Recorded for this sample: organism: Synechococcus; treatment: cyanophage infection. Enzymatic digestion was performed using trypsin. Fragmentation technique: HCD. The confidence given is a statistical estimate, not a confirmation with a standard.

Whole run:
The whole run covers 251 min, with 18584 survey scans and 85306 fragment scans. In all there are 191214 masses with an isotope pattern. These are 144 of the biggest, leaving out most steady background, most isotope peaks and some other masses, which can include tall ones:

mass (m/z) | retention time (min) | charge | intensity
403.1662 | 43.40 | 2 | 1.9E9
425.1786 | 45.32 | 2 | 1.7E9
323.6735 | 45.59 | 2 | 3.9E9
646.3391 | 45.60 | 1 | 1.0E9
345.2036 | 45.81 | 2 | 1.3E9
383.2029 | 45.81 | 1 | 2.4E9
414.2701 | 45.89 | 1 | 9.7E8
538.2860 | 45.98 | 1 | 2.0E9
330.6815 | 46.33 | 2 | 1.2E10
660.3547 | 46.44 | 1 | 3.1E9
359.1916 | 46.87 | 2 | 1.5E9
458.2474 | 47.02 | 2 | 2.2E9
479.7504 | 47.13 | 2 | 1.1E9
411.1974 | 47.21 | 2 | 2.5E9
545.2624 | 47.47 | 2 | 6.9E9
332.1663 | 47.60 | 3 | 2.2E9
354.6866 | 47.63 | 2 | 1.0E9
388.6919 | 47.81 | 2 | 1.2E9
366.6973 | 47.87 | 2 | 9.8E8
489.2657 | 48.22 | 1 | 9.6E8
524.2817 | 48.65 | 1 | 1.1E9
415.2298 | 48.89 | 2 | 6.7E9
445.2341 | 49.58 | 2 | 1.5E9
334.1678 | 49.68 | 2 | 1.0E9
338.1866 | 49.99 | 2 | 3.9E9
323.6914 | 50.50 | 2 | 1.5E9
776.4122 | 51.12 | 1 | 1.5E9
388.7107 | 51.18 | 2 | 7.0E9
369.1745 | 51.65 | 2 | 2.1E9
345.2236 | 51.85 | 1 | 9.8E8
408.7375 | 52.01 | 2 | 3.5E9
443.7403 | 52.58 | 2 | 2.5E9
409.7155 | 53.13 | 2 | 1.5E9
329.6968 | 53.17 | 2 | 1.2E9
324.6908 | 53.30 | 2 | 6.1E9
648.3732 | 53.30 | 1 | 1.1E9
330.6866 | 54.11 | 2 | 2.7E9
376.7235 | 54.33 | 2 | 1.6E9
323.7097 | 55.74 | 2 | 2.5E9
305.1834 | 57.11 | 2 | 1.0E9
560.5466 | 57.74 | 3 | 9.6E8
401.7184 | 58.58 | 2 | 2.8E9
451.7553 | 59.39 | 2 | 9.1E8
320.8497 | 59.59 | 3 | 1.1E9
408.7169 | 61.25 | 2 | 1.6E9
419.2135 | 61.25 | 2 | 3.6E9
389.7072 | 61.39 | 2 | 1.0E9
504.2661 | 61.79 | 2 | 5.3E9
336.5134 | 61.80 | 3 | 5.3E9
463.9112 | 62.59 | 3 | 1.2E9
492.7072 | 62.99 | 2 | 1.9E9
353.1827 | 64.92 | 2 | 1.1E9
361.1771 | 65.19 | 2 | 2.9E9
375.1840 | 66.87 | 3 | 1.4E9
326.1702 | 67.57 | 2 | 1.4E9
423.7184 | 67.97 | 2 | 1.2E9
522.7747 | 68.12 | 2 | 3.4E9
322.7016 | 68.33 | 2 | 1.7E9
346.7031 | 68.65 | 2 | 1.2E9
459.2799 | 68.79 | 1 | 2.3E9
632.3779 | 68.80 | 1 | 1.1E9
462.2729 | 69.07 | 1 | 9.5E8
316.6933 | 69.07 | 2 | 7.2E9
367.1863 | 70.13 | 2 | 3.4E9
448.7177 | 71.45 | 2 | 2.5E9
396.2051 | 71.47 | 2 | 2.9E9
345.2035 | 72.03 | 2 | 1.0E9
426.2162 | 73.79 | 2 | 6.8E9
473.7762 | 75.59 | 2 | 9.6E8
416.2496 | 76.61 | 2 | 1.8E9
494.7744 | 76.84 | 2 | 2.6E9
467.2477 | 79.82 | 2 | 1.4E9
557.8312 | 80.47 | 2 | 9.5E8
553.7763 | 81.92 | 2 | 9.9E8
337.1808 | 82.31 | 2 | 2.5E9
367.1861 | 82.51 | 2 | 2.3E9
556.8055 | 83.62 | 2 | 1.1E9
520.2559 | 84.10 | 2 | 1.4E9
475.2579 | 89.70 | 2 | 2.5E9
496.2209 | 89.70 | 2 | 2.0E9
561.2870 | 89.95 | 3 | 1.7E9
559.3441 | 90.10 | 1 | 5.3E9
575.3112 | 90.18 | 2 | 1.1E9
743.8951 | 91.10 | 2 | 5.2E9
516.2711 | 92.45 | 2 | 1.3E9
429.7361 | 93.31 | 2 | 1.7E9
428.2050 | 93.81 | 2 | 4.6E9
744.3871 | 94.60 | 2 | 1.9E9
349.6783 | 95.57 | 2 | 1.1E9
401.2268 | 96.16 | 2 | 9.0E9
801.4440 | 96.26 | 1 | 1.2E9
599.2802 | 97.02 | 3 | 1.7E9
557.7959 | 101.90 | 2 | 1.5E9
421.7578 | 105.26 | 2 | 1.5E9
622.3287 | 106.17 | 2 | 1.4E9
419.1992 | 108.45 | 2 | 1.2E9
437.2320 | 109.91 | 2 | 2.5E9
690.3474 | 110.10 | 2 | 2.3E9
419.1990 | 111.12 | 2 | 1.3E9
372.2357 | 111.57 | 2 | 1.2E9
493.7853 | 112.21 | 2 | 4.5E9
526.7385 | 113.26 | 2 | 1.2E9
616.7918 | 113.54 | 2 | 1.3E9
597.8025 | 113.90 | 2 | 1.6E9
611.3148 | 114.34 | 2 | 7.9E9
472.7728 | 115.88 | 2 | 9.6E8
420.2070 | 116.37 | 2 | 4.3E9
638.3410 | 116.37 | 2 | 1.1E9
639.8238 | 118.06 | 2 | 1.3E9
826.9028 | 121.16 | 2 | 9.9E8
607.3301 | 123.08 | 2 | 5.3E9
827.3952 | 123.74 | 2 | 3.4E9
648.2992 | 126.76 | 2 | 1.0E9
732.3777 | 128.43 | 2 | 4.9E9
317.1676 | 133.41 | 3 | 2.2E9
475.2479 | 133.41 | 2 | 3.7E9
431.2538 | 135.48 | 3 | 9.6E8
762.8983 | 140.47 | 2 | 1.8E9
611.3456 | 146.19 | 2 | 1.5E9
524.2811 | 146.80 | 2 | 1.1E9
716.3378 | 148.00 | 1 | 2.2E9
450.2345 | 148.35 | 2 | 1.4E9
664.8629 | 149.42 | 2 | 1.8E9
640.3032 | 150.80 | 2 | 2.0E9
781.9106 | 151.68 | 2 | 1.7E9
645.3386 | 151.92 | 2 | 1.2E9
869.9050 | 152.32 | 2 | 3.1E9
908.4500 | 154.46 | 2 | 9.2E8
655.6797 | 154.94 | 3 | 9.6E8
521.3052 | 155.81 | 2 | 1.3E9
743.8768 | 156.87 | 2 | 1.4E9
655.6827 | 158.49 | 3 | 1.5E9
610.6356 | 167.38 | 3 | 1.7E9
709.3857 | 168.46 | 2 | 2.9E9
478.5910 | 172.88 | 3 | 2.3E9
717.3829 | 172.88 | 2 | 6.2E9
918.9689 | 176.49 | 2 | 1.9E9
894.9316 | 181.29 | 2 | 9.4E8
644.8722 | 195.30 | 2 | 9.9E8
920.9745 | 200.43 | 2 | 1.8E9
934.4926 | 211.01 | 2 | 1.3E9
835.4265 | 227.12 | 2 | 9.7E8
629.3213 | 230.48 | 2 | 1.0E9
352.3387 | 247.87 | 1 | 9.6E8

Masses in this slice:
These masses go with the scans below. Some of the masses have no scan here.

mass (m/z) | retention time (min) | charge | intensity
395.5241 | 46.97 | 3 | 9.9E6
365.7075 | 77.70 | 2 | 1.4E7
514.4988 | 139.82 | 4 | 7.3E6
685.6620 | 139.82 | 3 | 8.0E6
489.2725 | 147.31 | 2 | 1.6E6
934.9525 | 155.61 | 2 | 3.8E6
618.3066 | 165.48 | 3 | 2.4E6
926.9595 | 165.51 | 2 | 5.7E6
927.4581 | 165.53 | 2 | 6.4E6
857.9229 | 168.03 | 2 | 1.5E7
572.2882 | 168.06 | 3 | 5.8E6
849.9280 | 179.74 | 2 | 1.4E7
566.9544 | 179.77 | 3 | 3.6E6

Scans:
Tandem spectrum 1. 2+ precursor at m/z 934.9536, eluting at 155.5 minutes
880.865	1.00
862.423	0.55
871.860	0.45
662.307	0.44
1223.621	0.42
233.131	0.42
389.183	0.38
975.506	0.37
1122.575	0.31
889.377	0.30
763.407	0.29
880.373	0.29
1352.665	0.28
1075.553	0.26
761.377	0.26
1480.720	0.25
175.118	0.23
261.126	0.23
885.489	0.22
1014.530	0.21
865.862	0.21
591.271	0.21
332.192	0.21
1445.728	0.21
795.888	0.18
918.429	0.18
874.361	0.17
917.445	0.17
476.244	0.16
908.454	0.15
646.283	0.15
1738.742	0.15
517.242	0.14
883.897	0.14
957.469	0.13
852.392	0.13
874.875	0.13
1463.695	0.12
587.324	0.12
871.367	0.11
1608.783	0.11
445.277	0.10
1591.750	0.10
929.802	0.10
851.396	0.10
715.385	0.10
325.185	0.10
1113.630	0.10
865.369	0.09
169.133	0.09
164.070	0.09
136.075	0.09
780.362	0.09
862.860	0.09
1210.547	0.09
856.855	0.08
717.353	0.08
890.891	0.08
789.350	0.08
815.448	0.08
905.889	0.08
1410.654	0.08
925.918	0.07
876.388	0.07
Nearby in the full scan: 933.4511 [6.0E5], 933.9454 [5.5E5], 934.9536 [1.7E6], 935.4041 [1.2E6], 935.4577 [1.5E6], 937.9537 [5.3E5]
Peptide matches:
- M[+15.9949]IQQETFLTVADNSGAK [99%]
Interpreted peaks: a2+ 233.131 | b2+ 261.126 | b3-CH4SO+ 325.185 | b3+ 389.183 | y5+ 476.244 | b4+ 517.242 | y6+ 591.271 | b5+ 646.283 | y7+ 662.307 | y8+ 761.377 | y15-H2O++ 795.888 | y9+ 862.423 | b7-H2O+ 876.388 | y10+ 975.506 | y11+ 1122.575 | y12+ 1223.621 | y13+ 1352.665 | y14-NH3+ 1463.695 | y14+ 1480.720 | y15-NH3+ 1591.750 | y15+ 1608.783

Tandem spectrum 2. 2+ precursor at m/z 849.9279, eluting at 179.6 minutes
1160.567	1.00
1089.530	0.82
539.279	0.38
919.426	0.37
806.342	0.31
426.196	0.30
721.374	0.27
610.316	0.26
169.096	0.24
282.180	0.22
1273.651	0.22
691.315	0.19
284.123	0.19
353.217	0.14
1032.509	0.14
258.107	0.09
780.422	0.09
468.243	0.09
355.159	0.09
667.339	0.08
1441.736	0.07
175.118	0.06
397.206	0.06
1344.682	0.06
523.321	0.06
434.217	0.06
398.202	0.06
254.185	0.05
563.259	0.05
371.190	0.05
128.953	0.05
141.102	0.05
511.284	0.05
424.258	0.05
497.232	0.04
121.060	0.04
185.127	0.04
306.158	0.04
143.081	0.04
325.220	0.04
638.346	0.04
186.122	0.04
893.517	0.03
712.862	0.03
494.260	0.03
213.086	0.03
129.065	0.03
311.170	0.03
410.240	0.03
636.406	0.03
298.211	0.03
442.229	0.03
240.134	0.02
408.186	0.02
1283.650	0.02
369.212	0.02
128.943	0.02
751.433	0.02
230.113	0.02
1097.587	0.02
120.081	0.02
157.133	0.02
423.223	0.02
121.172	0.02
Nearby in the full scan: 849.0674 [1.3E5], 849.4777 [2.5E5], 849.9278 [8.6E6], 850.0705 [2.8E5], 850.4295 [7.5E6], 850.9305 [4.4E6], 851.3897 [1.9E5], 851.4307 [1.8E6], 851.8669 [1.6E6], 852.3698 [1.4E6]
Peptide matches:
- AADPAIAGLIDQEQMR [99%]
Interpreted peaks: internal AG 129.065 | internal PA-CO 141.102 | b2+ 143.081 | internal AI-CO 157.133 | internal PA 169.096 | y1+ 175.118 | internal AI 185.127 | internal DP 213.086 | a3+ 230.113 | b3+ 258.107 | internal PAI 282.180 | internal ADP 284.123 | y2+ 306.158 | internal PAIA 353.217 | b4+ 355.159 | internal DPAI 397.206 | a5+ 398.202 | b5-H2O+ 408.186 | internal PAIAG 410.240 | b5+ 426.196 | y3+ 434.217 | a6+ 511.284 | internal PAIAGL 523.321 | b6+ 539.279 | y4+ 563.259 | b7+ 610.316 | b8+ 667.339 | y5+ 691.315 | y13-NH3++ 712.862 | y13++ 721.374 | b9+ 780.422 | y6+ 806.342 | y7+ 919.426 | y8+ 1032.509 | y9+ 1089.530 | y10+ 1160.567 | y11+ 1273.651 | y12+ 1344.682 | y13+ 1441.736

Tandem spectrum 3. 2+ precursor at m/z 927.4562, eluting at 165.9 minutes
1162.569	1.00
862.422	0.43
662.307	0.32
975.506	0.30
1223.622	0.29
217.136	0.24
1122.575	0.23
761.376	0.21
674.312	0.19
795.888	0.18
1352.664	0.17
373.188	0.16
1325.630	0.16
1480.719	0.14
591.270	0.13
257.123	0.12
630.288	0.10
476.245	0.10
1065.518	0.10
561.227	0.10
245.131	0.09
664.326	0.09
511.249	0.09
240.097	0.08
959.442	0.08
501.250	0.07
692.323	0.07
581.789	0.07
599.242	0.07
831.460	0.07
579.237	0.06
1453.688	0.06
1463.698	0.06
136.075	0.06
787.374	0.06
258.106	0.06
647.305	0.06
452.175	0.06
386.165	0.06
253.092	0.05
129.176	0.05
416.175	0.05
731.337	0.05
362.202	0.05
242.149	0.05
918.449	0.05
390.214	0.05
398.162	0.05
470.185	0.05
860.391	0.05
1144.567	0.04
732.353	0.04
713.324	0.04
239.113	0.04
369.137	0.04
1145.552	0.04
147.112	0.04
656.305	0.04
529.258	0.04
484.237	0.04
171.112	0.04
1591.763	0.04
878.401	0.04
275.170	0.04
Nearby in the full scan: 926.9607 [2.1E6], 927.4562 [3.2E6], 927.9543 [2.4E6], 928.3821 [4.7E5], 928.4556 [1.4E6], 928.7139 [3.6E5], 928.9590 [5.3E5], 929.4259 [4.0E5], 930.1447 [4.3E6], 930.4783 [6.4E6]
Peptide matches:
- MIQQETFLTVADNSGAK picked at isotope +1 [99%]
Interpreted peaks: y1+ 147.112 | internal VA 171.112 | a2+ 217.136 | internal QE-H2O 240.097 | internal IQ 242.149 | b2+ 245.131 | internal QQ 257.123 | internal QE 258.106 | y3+ 275.170 | y4+ 362.202 | b3+ 373.188 | internal QQE 386.165 | y5+ 476.245 | b4+ 501.250 | y6+ 591.270 | b5+ 630.288 | y7+ 662.307 | b6-H2O+ 713.324 | b6+ 731.337 | y14-NH3++ 732.353 | y8+ 761.376 | y15-H2O++ 795.888 | b7-H2O+ 860.391 | y9+ 862.422 | b7+ 878.401 | p-NH3++ 918.449 | y10+ 975.506 | y11+ 1122.575 | y12+ 1223.622 | y13+ 1352.664 | y14-NH3+ 1463.698 | y14+ 1480.719 | y15-NH3+ 1591.763

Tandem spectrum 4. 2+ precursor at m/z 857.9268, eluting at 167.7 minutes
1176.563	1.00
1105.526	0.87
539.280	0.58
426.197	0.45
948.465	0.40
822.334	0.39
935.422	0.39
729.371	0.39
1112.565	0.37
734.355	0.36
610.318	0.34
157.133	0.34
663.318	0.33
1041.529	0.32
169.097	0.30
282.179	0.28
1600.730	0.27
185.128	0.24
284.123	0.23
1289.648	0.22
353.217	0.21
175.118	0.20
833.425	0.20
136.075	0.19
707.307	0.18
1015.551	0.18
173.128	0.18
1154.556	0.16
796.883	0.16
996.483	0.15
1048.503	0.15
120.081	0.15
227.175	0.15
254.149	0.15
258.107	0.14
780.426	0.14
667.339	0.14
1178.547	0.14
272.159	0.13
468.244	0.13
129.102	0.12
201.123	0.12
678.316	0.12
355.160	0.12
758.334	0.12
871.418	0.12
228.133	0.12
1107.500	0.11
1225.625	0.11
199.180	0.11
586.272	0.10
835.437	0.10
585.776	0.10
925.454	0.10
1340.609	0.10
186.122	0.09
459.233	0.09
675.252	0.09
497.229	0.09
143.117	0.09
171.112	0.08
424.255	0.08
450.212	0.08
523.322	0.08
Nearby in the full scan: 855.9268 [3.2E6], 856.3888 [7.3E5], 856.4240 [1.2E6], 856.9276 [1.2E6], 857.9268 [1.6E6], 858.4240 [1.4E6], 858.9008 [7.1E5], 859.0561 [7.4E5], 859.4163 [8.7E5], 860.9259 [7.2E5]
Compared with scan 2, the neutral mass is about 16.00 Da heavier. The peaks in common include that scan's b3+, b4+, b5+, b6+, b7+, b8+, b9+ and y1+. Shifted by that mass: that scan's y3+ to 450.212, y5+ to 707.307, y6+ to 822.334, y7+ to 935.422, y8+ to 1048.503.
Peptide matches:
- AADPAIAGLIDQEQM[+15.9949]R [99%]
Interpreted peaks: internal GL-CO 143.117 | internal AI-CO 157.133 | internal PA 169.097 | internal GL 171.112 | y1+ 175.118 | internal AI 185.128 | internal LI-CO 199.180 | internal LI 227.175 | b3+ 258.107 | internal PAI 282.179 | internal ADP 284.123 | internal PAIA 353.217 | b4+ 355.160 | b5+ 426.197 | y3+ 450.212 | internal PAIAGL 523.322 | b6+ 539.280 | b7+ 610.318 | b8+ 667.339 | y5+ 707.307 | y13++ 729.371 | b9+ 780.426 | y6+ 822.334 | y7-CH4SO+ 871.418 | y7+ 935.422 | y9-CH4SO+ 1041.529 | y8+ 1048.503 | y9+ 1105.526 | y10-CH4SO+ 1112.565 | y10+ 1176.563 | y11+ 1289.648

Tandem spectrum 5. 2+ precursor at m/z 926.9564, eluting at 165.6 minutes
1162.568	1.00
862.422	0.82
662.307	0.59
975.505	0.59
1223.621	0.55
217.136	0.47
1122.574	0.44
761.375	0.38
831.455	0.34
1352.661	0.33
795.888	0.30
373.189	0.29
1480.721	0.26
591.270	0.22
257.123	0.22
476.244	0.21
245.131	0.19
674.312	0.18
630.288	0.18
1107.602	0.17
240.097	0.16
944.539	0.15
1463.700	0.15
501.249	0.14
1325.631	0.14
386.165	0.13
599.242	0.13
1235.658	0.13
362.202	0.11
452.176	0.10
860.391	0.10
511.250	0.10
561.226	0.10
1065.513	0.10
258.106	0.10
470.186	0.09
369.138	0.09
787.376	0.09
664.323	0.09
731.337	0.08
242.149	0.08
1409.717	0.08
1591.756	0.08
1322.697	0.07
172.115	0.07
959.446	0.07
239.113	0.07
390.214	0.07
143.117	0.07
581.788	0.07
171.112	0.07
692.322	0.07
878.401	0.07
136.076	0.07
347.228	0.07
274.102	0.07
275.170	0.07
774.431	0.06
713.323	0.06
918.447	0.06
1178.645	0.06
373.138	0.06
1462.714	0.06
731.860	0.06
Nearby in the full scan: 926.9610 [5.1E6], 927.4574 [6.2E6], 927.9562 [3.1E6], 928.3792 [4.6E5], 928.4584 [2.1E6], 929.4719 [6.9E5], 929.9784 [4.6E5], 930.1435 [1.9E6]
Against scan 1, this peptide measures about 15.99 Da lighter. The peaks in common include scan 1's y7+, y8+, y9+, y10+, y11+, y12+, y13+ and y14+. Moved by the same mass: scan 1's b2+ to 245.131, b3+ to 373.189, b4+ to 501.249, b5+ to 630.288.
Peptide matches:
- MIQQETFLTVADNSGAK [99%]
Interpreted peaks: internal VA-CO 143.117 | internal VA 171.112 | a2+ 217.136 | internal QE-H2O 240.097 | internal IQ 242.149 | b2+ 245.131 | internal QQ 257.123 | internal QE 258.106 | y3+ 275.170 | y4+ 362.202 | b3+ 373.189 | internal QQE 386.165 | y5+ 476.244 | b4+ 501.249 | y6+ 591.270 | b5+ 630.288 | y7+ 662.307 | b6-H2O+ 713.323 | b6+ 731.337 | y14-H2O++ 731.860 | y8+ 761.375 | y15-H2O++ 795.888 | b7-H2O+ 860.391 | y9+ 862.422 | b7+ 878.401 | p-NH3++ 918.447 | y10+ 975.505 | y11+ 1122.574 | y12+ 1223.621 | y13+ 1352.661 | y14-H2O+ 1462.714 | y14-NH3+ 1463.700 | y14+ 1480.721 | y15-NH3+ 1591.756

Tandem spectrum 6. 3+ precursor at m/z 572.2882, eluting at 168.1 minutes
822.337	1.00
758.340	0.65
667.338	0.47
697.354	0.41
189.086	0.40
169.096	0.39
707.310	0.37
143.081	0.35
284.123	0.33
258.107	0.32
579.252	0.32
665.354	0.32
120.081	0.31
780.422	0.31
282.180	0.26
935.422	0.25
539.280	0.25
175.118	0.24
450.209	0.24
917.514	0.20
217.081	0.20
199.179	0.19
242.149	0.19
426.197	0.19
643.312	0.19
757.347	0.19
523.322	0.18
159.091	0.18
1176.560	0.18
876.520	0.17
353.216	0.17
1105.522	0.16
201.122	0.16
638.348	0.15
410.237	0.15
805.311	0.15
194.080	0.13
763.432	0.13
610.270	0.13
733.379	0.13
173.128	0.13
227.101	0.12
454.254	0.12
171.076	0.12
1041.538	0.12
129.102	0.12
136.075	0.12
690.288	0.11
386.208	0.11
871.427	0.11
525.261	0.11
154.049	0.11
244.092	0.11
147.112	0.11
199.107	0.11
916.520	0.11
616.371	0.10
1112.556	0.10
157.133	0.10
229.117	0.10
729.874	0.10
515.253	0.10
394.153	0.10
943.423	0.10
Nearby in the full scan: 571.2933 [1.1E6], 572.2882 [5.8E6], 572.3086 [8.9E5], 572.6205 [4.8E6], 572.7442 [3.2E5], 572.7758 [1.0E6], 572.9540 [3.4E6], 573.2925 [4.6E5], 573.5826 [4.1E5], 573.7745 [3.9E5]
The same neutral mass as scan 4, at another charge and at about the same time. The peaks in common include scan 4's b9+, y1+, y3+, y5+, y6+, y7+, y9+ and y10+.
Peptide matches:
- AADPAIAGLIDQEQM[+15.9949]R [90%]
Interpreted peaks: b2+ 143.081 | y1+ 175.118 | internal IAG 242.149 | b3+ 258.107 | internal PAI 282.180 | internal ADP 284.123 | internal PAIA 353.216 | internal PAIAG 410.237 | b5+ 426.197 | y3+ 450.209 | y4-CH4SO+ 515.253 | internal PAIAGL 523.322 | b6+ 539.280 | y4+ 579.252 | y5-CH4SO+ 643.312 | b8+ 667.338 | y5-NH3+ 690.288 | y5+ 707.310 | y6-CH4SO+ 758.340 | b9+ 780.422 | y6-NH3+ 805.311 | y6+ 822.337 | y7-CH4SO+ 871.427 | y7+ 935.422 | y9+ 1105.522 | y10+ 1176.560

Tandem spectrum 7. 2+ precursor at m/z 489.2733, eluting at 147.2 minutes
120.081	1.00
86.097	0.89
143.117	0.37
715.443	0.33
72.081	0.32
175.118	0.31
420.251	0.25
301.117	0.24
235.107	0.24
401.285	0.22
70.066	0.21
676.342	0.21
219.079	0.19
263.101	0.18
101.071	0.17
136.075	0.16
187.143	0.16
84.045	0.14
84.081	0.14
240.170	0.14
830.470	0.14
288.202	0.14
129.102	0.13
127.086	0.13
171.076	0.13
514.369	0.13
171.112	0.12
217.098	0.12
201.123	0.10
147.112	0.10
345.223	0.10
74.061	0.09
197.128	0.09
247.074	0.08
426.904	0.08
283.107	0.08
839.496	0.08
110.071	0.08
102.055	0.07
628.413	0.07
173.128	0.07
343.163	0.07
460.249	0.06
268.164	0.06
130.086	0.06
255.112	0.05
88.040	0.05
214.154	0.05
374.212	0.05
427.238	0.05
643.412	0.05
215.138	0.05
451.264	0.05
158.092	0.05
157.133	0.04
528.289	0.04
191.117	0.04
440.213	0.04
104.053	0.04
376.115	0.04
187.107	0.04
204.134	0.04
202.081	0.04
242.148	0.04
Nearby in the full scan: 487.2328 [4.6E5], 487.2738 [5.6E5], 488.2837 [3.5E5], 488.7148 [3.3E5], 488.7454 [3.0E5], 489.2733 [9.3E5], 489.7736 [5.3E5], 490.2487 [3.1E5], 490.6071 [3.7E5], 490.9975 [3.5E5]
Peptide matches:
- FDSNILIR [99%]
Interpreted peaks: Imm-L/I 86.097 | Imm-D 88.040 | Imm-F 120.081 | y1-NH3+ 158.092 | y1+ 175.118 | internal SN 202.081 | a2+ 235.107 | b2+ 263.101 | y2+ 288.202 | y3+ 401.285 | y4+ 514.369 | y5+ 628.413 | y6+ 715.443 | y7+ 830.470

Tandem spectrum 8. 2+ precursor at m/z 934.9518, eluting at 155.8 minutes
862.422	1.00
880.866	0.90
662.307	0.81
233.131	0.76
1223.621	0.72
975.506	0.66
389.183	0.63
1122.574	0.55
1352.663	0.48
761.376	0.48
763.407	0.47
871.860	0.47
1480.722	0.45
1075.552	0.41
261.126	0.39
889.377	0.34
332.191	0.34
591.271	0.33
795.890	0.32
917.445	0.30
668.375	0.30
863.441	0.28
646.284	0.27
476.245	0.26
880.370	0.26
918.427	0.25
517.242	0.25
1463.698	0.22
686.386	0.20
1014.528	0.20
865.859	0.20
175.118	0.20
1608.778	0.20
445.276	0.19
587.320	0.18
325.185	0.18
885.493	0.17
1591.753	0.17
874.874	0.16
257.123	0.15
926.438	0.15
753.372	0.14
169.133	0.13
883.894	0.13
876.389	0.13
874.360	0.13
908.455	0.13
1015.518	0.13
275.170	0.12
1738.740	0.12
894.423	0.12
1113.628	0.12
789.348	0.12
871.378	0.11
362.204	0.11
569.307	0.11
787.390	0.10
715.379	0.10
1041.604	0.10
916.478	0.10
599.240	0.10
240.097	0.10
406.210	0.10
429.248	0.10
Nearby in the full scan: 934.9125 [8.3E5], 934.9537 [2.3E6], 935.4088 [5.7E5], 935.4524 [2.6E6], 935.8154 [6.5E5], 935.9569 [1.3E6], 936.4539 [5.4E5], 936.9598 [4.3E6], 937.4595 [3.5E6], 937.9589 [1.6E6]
Same precursor as scan 1 and at about the same time. The peaks in common include that scan's y8+, y9+, y10+, y11+, y12+, y13+, y14+ and y15+.
Peptide matches:
- M[+15.9949]IQQETFLTVADNSGAK [99%]
Interpreted peaks: a2+ 233.131 | internal QQ 257.123 | b2+ 261.126 | y3+ 275.170 | b3-CH4SO+ 325.185 | y4+ 362.204 | b3+ 389.183 | y5+ 476.245 | b4+ 517.242 | y6+ 591.271 | b5+ 646.284 | y7+ 662.307 | y8+ 761.376 | y15-H2O++ 795.890 | y9+ 862.422 | b7-H2O+ 876.389 | p-NH3++ 926.438 | y10+ 975.506 | y11+ 1122.574 | y12+ 1223.621 | y13+ 1352.663 | y14-NH3+ 1463.698 | y14+ 1480.722 | y15-NH3+ 1591.753 | y15+ 1608.778

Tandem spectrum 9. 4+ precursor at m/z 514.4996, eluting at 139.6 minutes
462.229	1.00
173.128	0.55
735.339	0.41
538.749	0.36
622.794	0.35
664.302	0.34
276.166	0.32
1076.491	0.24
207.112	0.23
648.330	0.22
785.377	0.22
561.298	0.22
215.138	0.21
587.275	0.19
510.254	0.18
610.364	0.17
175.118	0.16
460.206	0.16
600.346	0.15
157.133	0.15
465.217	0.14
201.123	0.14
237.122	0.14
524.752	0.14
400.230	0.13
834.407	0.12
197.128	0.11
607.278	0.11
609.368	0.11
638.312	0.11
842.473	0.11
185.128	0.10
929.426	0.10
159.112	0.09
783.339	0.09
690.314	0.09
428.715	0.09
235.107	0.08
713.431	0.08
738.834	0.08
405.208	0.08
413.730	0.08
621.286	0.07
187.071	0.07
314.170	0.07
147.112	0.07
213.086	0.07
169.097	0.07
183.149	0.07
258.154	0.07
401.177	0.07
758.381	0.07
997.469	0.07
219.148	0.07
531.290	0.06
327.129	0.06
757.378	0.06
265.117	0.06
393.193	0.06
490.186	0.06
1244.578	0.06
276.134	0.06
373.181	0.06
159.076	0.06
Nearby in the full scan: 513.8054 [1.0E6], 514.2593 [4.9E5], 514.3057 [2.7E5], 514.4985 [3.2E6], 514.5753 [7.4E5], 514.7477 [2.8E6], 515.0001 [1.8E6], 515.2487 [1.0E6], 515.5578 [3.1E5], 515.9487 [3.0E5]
Peptide matches:
- TYLHHYNFPAYSVGETR [99%]
Interpreted peaks: y1+ 175.118 | a2+ 237.122 | y2-H2O+ 258.154 | b2+ 265.117 | y2+ 276.166 | y3+ 405.208 | y4+ 462.229 | b7++ 465.217 | b8++ 538.749 | y5+ 561.298 | b9++ 587.275 | b10++ 622.794 | y6+ 648.330 | b12-H2O++ 738.834 | b7+ 929.426 | b8+ 1076.491 | b10+ 1244.578

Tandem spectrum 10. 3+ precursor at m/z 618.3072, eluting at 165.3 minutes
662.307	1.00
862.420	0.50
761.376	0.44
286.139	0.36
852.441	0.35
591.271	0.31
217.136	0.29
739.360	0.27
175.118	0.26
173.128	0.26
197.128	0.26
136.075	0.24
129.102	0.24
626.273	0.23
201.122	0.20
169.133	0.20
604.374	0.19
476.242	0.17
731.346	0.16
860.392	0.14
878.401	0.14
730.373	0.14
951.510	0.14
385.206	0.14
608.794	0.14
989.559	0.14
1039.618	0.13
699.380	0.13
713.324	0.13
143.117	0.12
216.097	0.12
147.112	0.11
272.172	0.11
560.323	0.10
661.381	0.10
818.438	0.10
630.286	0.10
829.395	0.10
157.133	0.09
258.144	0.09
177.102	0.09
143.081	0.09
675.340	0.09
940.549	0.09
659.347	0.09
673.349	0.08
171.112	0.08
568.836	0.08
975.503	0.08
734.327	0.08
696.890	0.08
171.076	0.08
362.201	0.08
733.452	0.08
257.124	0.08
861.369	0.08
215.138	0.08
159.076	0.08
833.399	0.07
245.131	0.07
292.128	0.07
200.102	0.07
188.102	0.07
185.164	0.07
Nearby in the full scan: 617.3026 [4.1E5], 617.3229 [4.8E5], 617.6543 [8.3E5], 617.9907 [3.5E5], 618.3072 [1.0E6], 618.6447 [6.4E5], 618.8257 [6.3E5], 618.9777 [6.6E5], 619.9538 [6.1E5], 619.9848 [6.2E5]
The same neutral mass as scan 5, at another charge and at about the same time. Shared peaks include scan 5's b7+, y4+, y5+, y6+, y7+, y8+, y9+ and y10+.
Peptide matches:
- MIQQETFLTVADNSGAK [99%]
Interpreted peaks: y1-H2O+ 129.102 | internal VA-CO 143.117 | y1+ 147.112 | internal VA 171.112 | internal LT-H2O 197.128 | y2-NH3+ 201.122 | internal LT 215.138 | internal SGA 216.097 | a2+ 217.136 | b2+ 245.131 | internal QQ 257.124 | y3-NH3+ 258.144 | internal VAD 286.139 | y4+ 362.201 | y5+ 476.242 | y6+ 591.271 | b5+ 630.286 | y7+ 662.307 | b6-H2O+ 713.324 | y8+ 761.376 | b7-H2O+ 860.392 | b7-NH3+ 861.369 | y9+ 862.420 | b7+ 878.401 | y10+ 975.503

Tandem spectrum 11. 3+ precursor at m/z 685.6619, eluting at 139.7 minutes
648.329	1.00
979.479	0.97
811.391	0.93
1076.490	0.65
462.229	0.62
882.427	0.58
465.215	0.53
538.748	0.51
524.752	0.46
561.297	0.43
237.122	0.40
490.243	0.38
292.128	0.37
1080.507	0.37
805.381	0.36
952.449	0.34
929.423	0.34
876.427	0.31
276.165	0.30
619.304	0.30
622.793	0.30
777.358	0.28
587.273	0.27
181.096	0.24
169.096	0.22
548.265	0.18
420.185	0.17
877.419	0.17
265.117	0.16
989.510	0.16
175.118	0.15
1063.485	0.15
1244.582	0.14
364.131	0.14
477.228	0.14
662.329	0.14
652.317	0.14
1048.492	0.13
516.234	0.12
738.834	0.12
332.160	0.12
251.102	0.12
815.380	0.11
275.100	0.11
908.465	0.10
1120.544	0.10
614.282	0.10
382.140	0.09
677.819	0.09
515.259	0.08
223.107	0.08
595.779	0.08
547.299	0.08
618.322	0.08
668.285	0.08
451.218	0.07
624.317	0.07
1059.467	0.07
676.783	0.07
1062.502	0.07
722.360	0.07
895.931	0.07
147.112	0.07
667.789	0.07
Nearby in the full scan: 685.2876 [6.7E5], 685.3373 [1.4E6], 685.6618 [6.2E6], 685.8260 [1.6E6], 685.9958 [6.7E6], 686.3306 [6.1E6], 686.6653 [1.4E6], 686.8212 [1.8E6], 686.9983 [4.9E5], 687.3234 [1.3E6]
Same neutral mass as scan 9, at another charge and at about the same time. Shared peaks include scan 9's b9++, b10+, b10++, y1+, y2+, y4+, y5+ and y6+.
Peptide matches:
- TYLHHYNFPAYSVGETR [99%]
Interpreted peaks: internal PA 169.096 | y1+ 175.118 | y4-NH3++ 223.107 | a2+ 237.122 | internal YS 251.102 | b2+ 265.117 | y2+ 276.165 | internal PAY 332.160 | y4+ 462.229 | b7++ 465.215 | y9++ 490.243 | b4+ 515.259 | b8++ 538.748 | y5+ 561.297 | b9++ 587.273 | b10-NH3++ 614.282 | b10++ 622.793 | y6+ 648.329 | b5+ 652.317 | b12-H2O++ 738.834 | y7+ 811.391 | b6+ 815.380 | y8+ 882.427 | y15++ 895.931 | b7+ 929.423 | y9+ 979.479 | a8+ 1048.492 | b8-NH3+ 1059.467 | b8+ 1076.490 | b10+ 1244.582

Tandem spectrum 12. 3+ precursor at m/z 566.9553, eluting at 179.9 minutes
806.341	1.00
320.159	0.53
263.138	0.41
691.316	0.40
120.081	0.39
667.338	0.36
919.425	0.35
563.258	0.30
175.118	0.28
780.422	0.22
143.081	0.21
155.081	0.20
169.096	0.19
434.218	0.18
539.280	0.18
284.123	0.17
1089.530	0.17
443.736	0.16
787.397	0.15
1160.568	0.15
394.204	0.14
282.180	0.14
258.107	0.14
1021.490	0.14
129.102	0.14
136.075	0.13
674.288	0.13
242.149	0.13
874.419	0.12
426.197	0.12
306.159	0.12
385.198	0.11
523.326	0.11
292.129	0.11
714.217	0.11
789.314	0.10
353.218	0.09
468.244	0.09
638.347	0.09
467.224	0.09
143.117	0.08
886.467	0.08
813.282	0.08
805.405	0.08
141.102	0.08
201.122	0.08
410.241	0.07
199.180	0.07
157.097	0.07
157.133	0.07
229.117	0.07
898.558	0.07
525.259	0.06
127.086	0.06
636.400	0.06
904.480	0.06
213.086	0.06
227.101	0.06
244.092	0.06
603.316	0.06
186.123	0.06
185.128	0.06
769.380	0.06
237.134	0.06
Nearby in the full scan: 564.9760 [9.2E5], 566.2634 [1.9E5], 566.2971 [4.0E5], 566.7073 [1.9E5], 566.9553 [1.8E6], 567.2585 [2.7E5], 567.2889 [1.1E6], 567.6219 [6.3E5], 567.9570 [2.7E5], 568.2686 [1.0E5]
Same neutral mass as scan 2, at another charge and at about the same time. Shared peaks include scan 2's y2+, y3+, y4+, y5+, y6+, y7+, y9+ and y10+.
Peptide matches:
- AADPAIAGLIDQEQMR [99%]
Interpreted peaks: internal PA-CO 141.102 | b2+ 143.081 | internal AI-CO 157.133 | internal PA 169.096 | y1+ 175.118 | internal AI 185.128 | internal ID-CO 201.122 | internal DP 213.086 | internal ID 229.117 | internal IAG 242.149 | internal DQ 244.092 | b3+ 258.107 | internal PAI 282.180 | internal ADP 284.123 | y2+ 306.159 | internal PAIA 353.218 | internal PAIAG 410.241 | b5+ 426.197 | y3+ 434.218 | internal PAIAGL 523.326 | b6+ 539.280 | y4+ 563.258 | b8+ 667.338 | y5-NH3+ 674.288 | y5+ 691.316 | b9+ 780.422 | y6-NH3+ 789.314 | y15-H2O++ 805.405 | y6+ 806.341 | y7+ 919.425 | y9+ 1089.530 | y10+ 1160.568

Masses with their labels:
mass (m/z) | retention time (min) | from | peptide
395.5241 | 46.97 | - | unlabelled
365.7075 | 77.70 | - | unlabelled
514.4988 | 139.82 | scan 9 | TYLHHYNFPAYSVGETR
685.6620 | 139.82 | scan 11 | TYLHHYNFPAYSVGETR
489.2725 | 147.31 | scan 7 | FDSNILIR
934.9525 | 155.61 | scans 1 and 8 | M[+15.9949]IQQETFLTVADNSGAK
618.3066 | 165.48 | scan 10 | MIQQETFLTVADNSGAK
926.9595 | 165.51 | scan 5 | MIQQETFLTVADNSGAK
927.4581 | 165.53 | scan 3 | MIQQETFLTVADNSGAK picked at isotope +1
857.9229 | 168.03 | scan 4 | AADPAIAGLIDQEQM[+15.9949]R
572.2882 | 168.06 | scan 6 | AADPAIAGLIDQEQM[+15.9949]R
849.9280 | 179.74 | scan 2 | AADPAIAGLIDQEQMR
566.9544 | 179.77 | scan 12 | AADPAIAGLIDQEQMR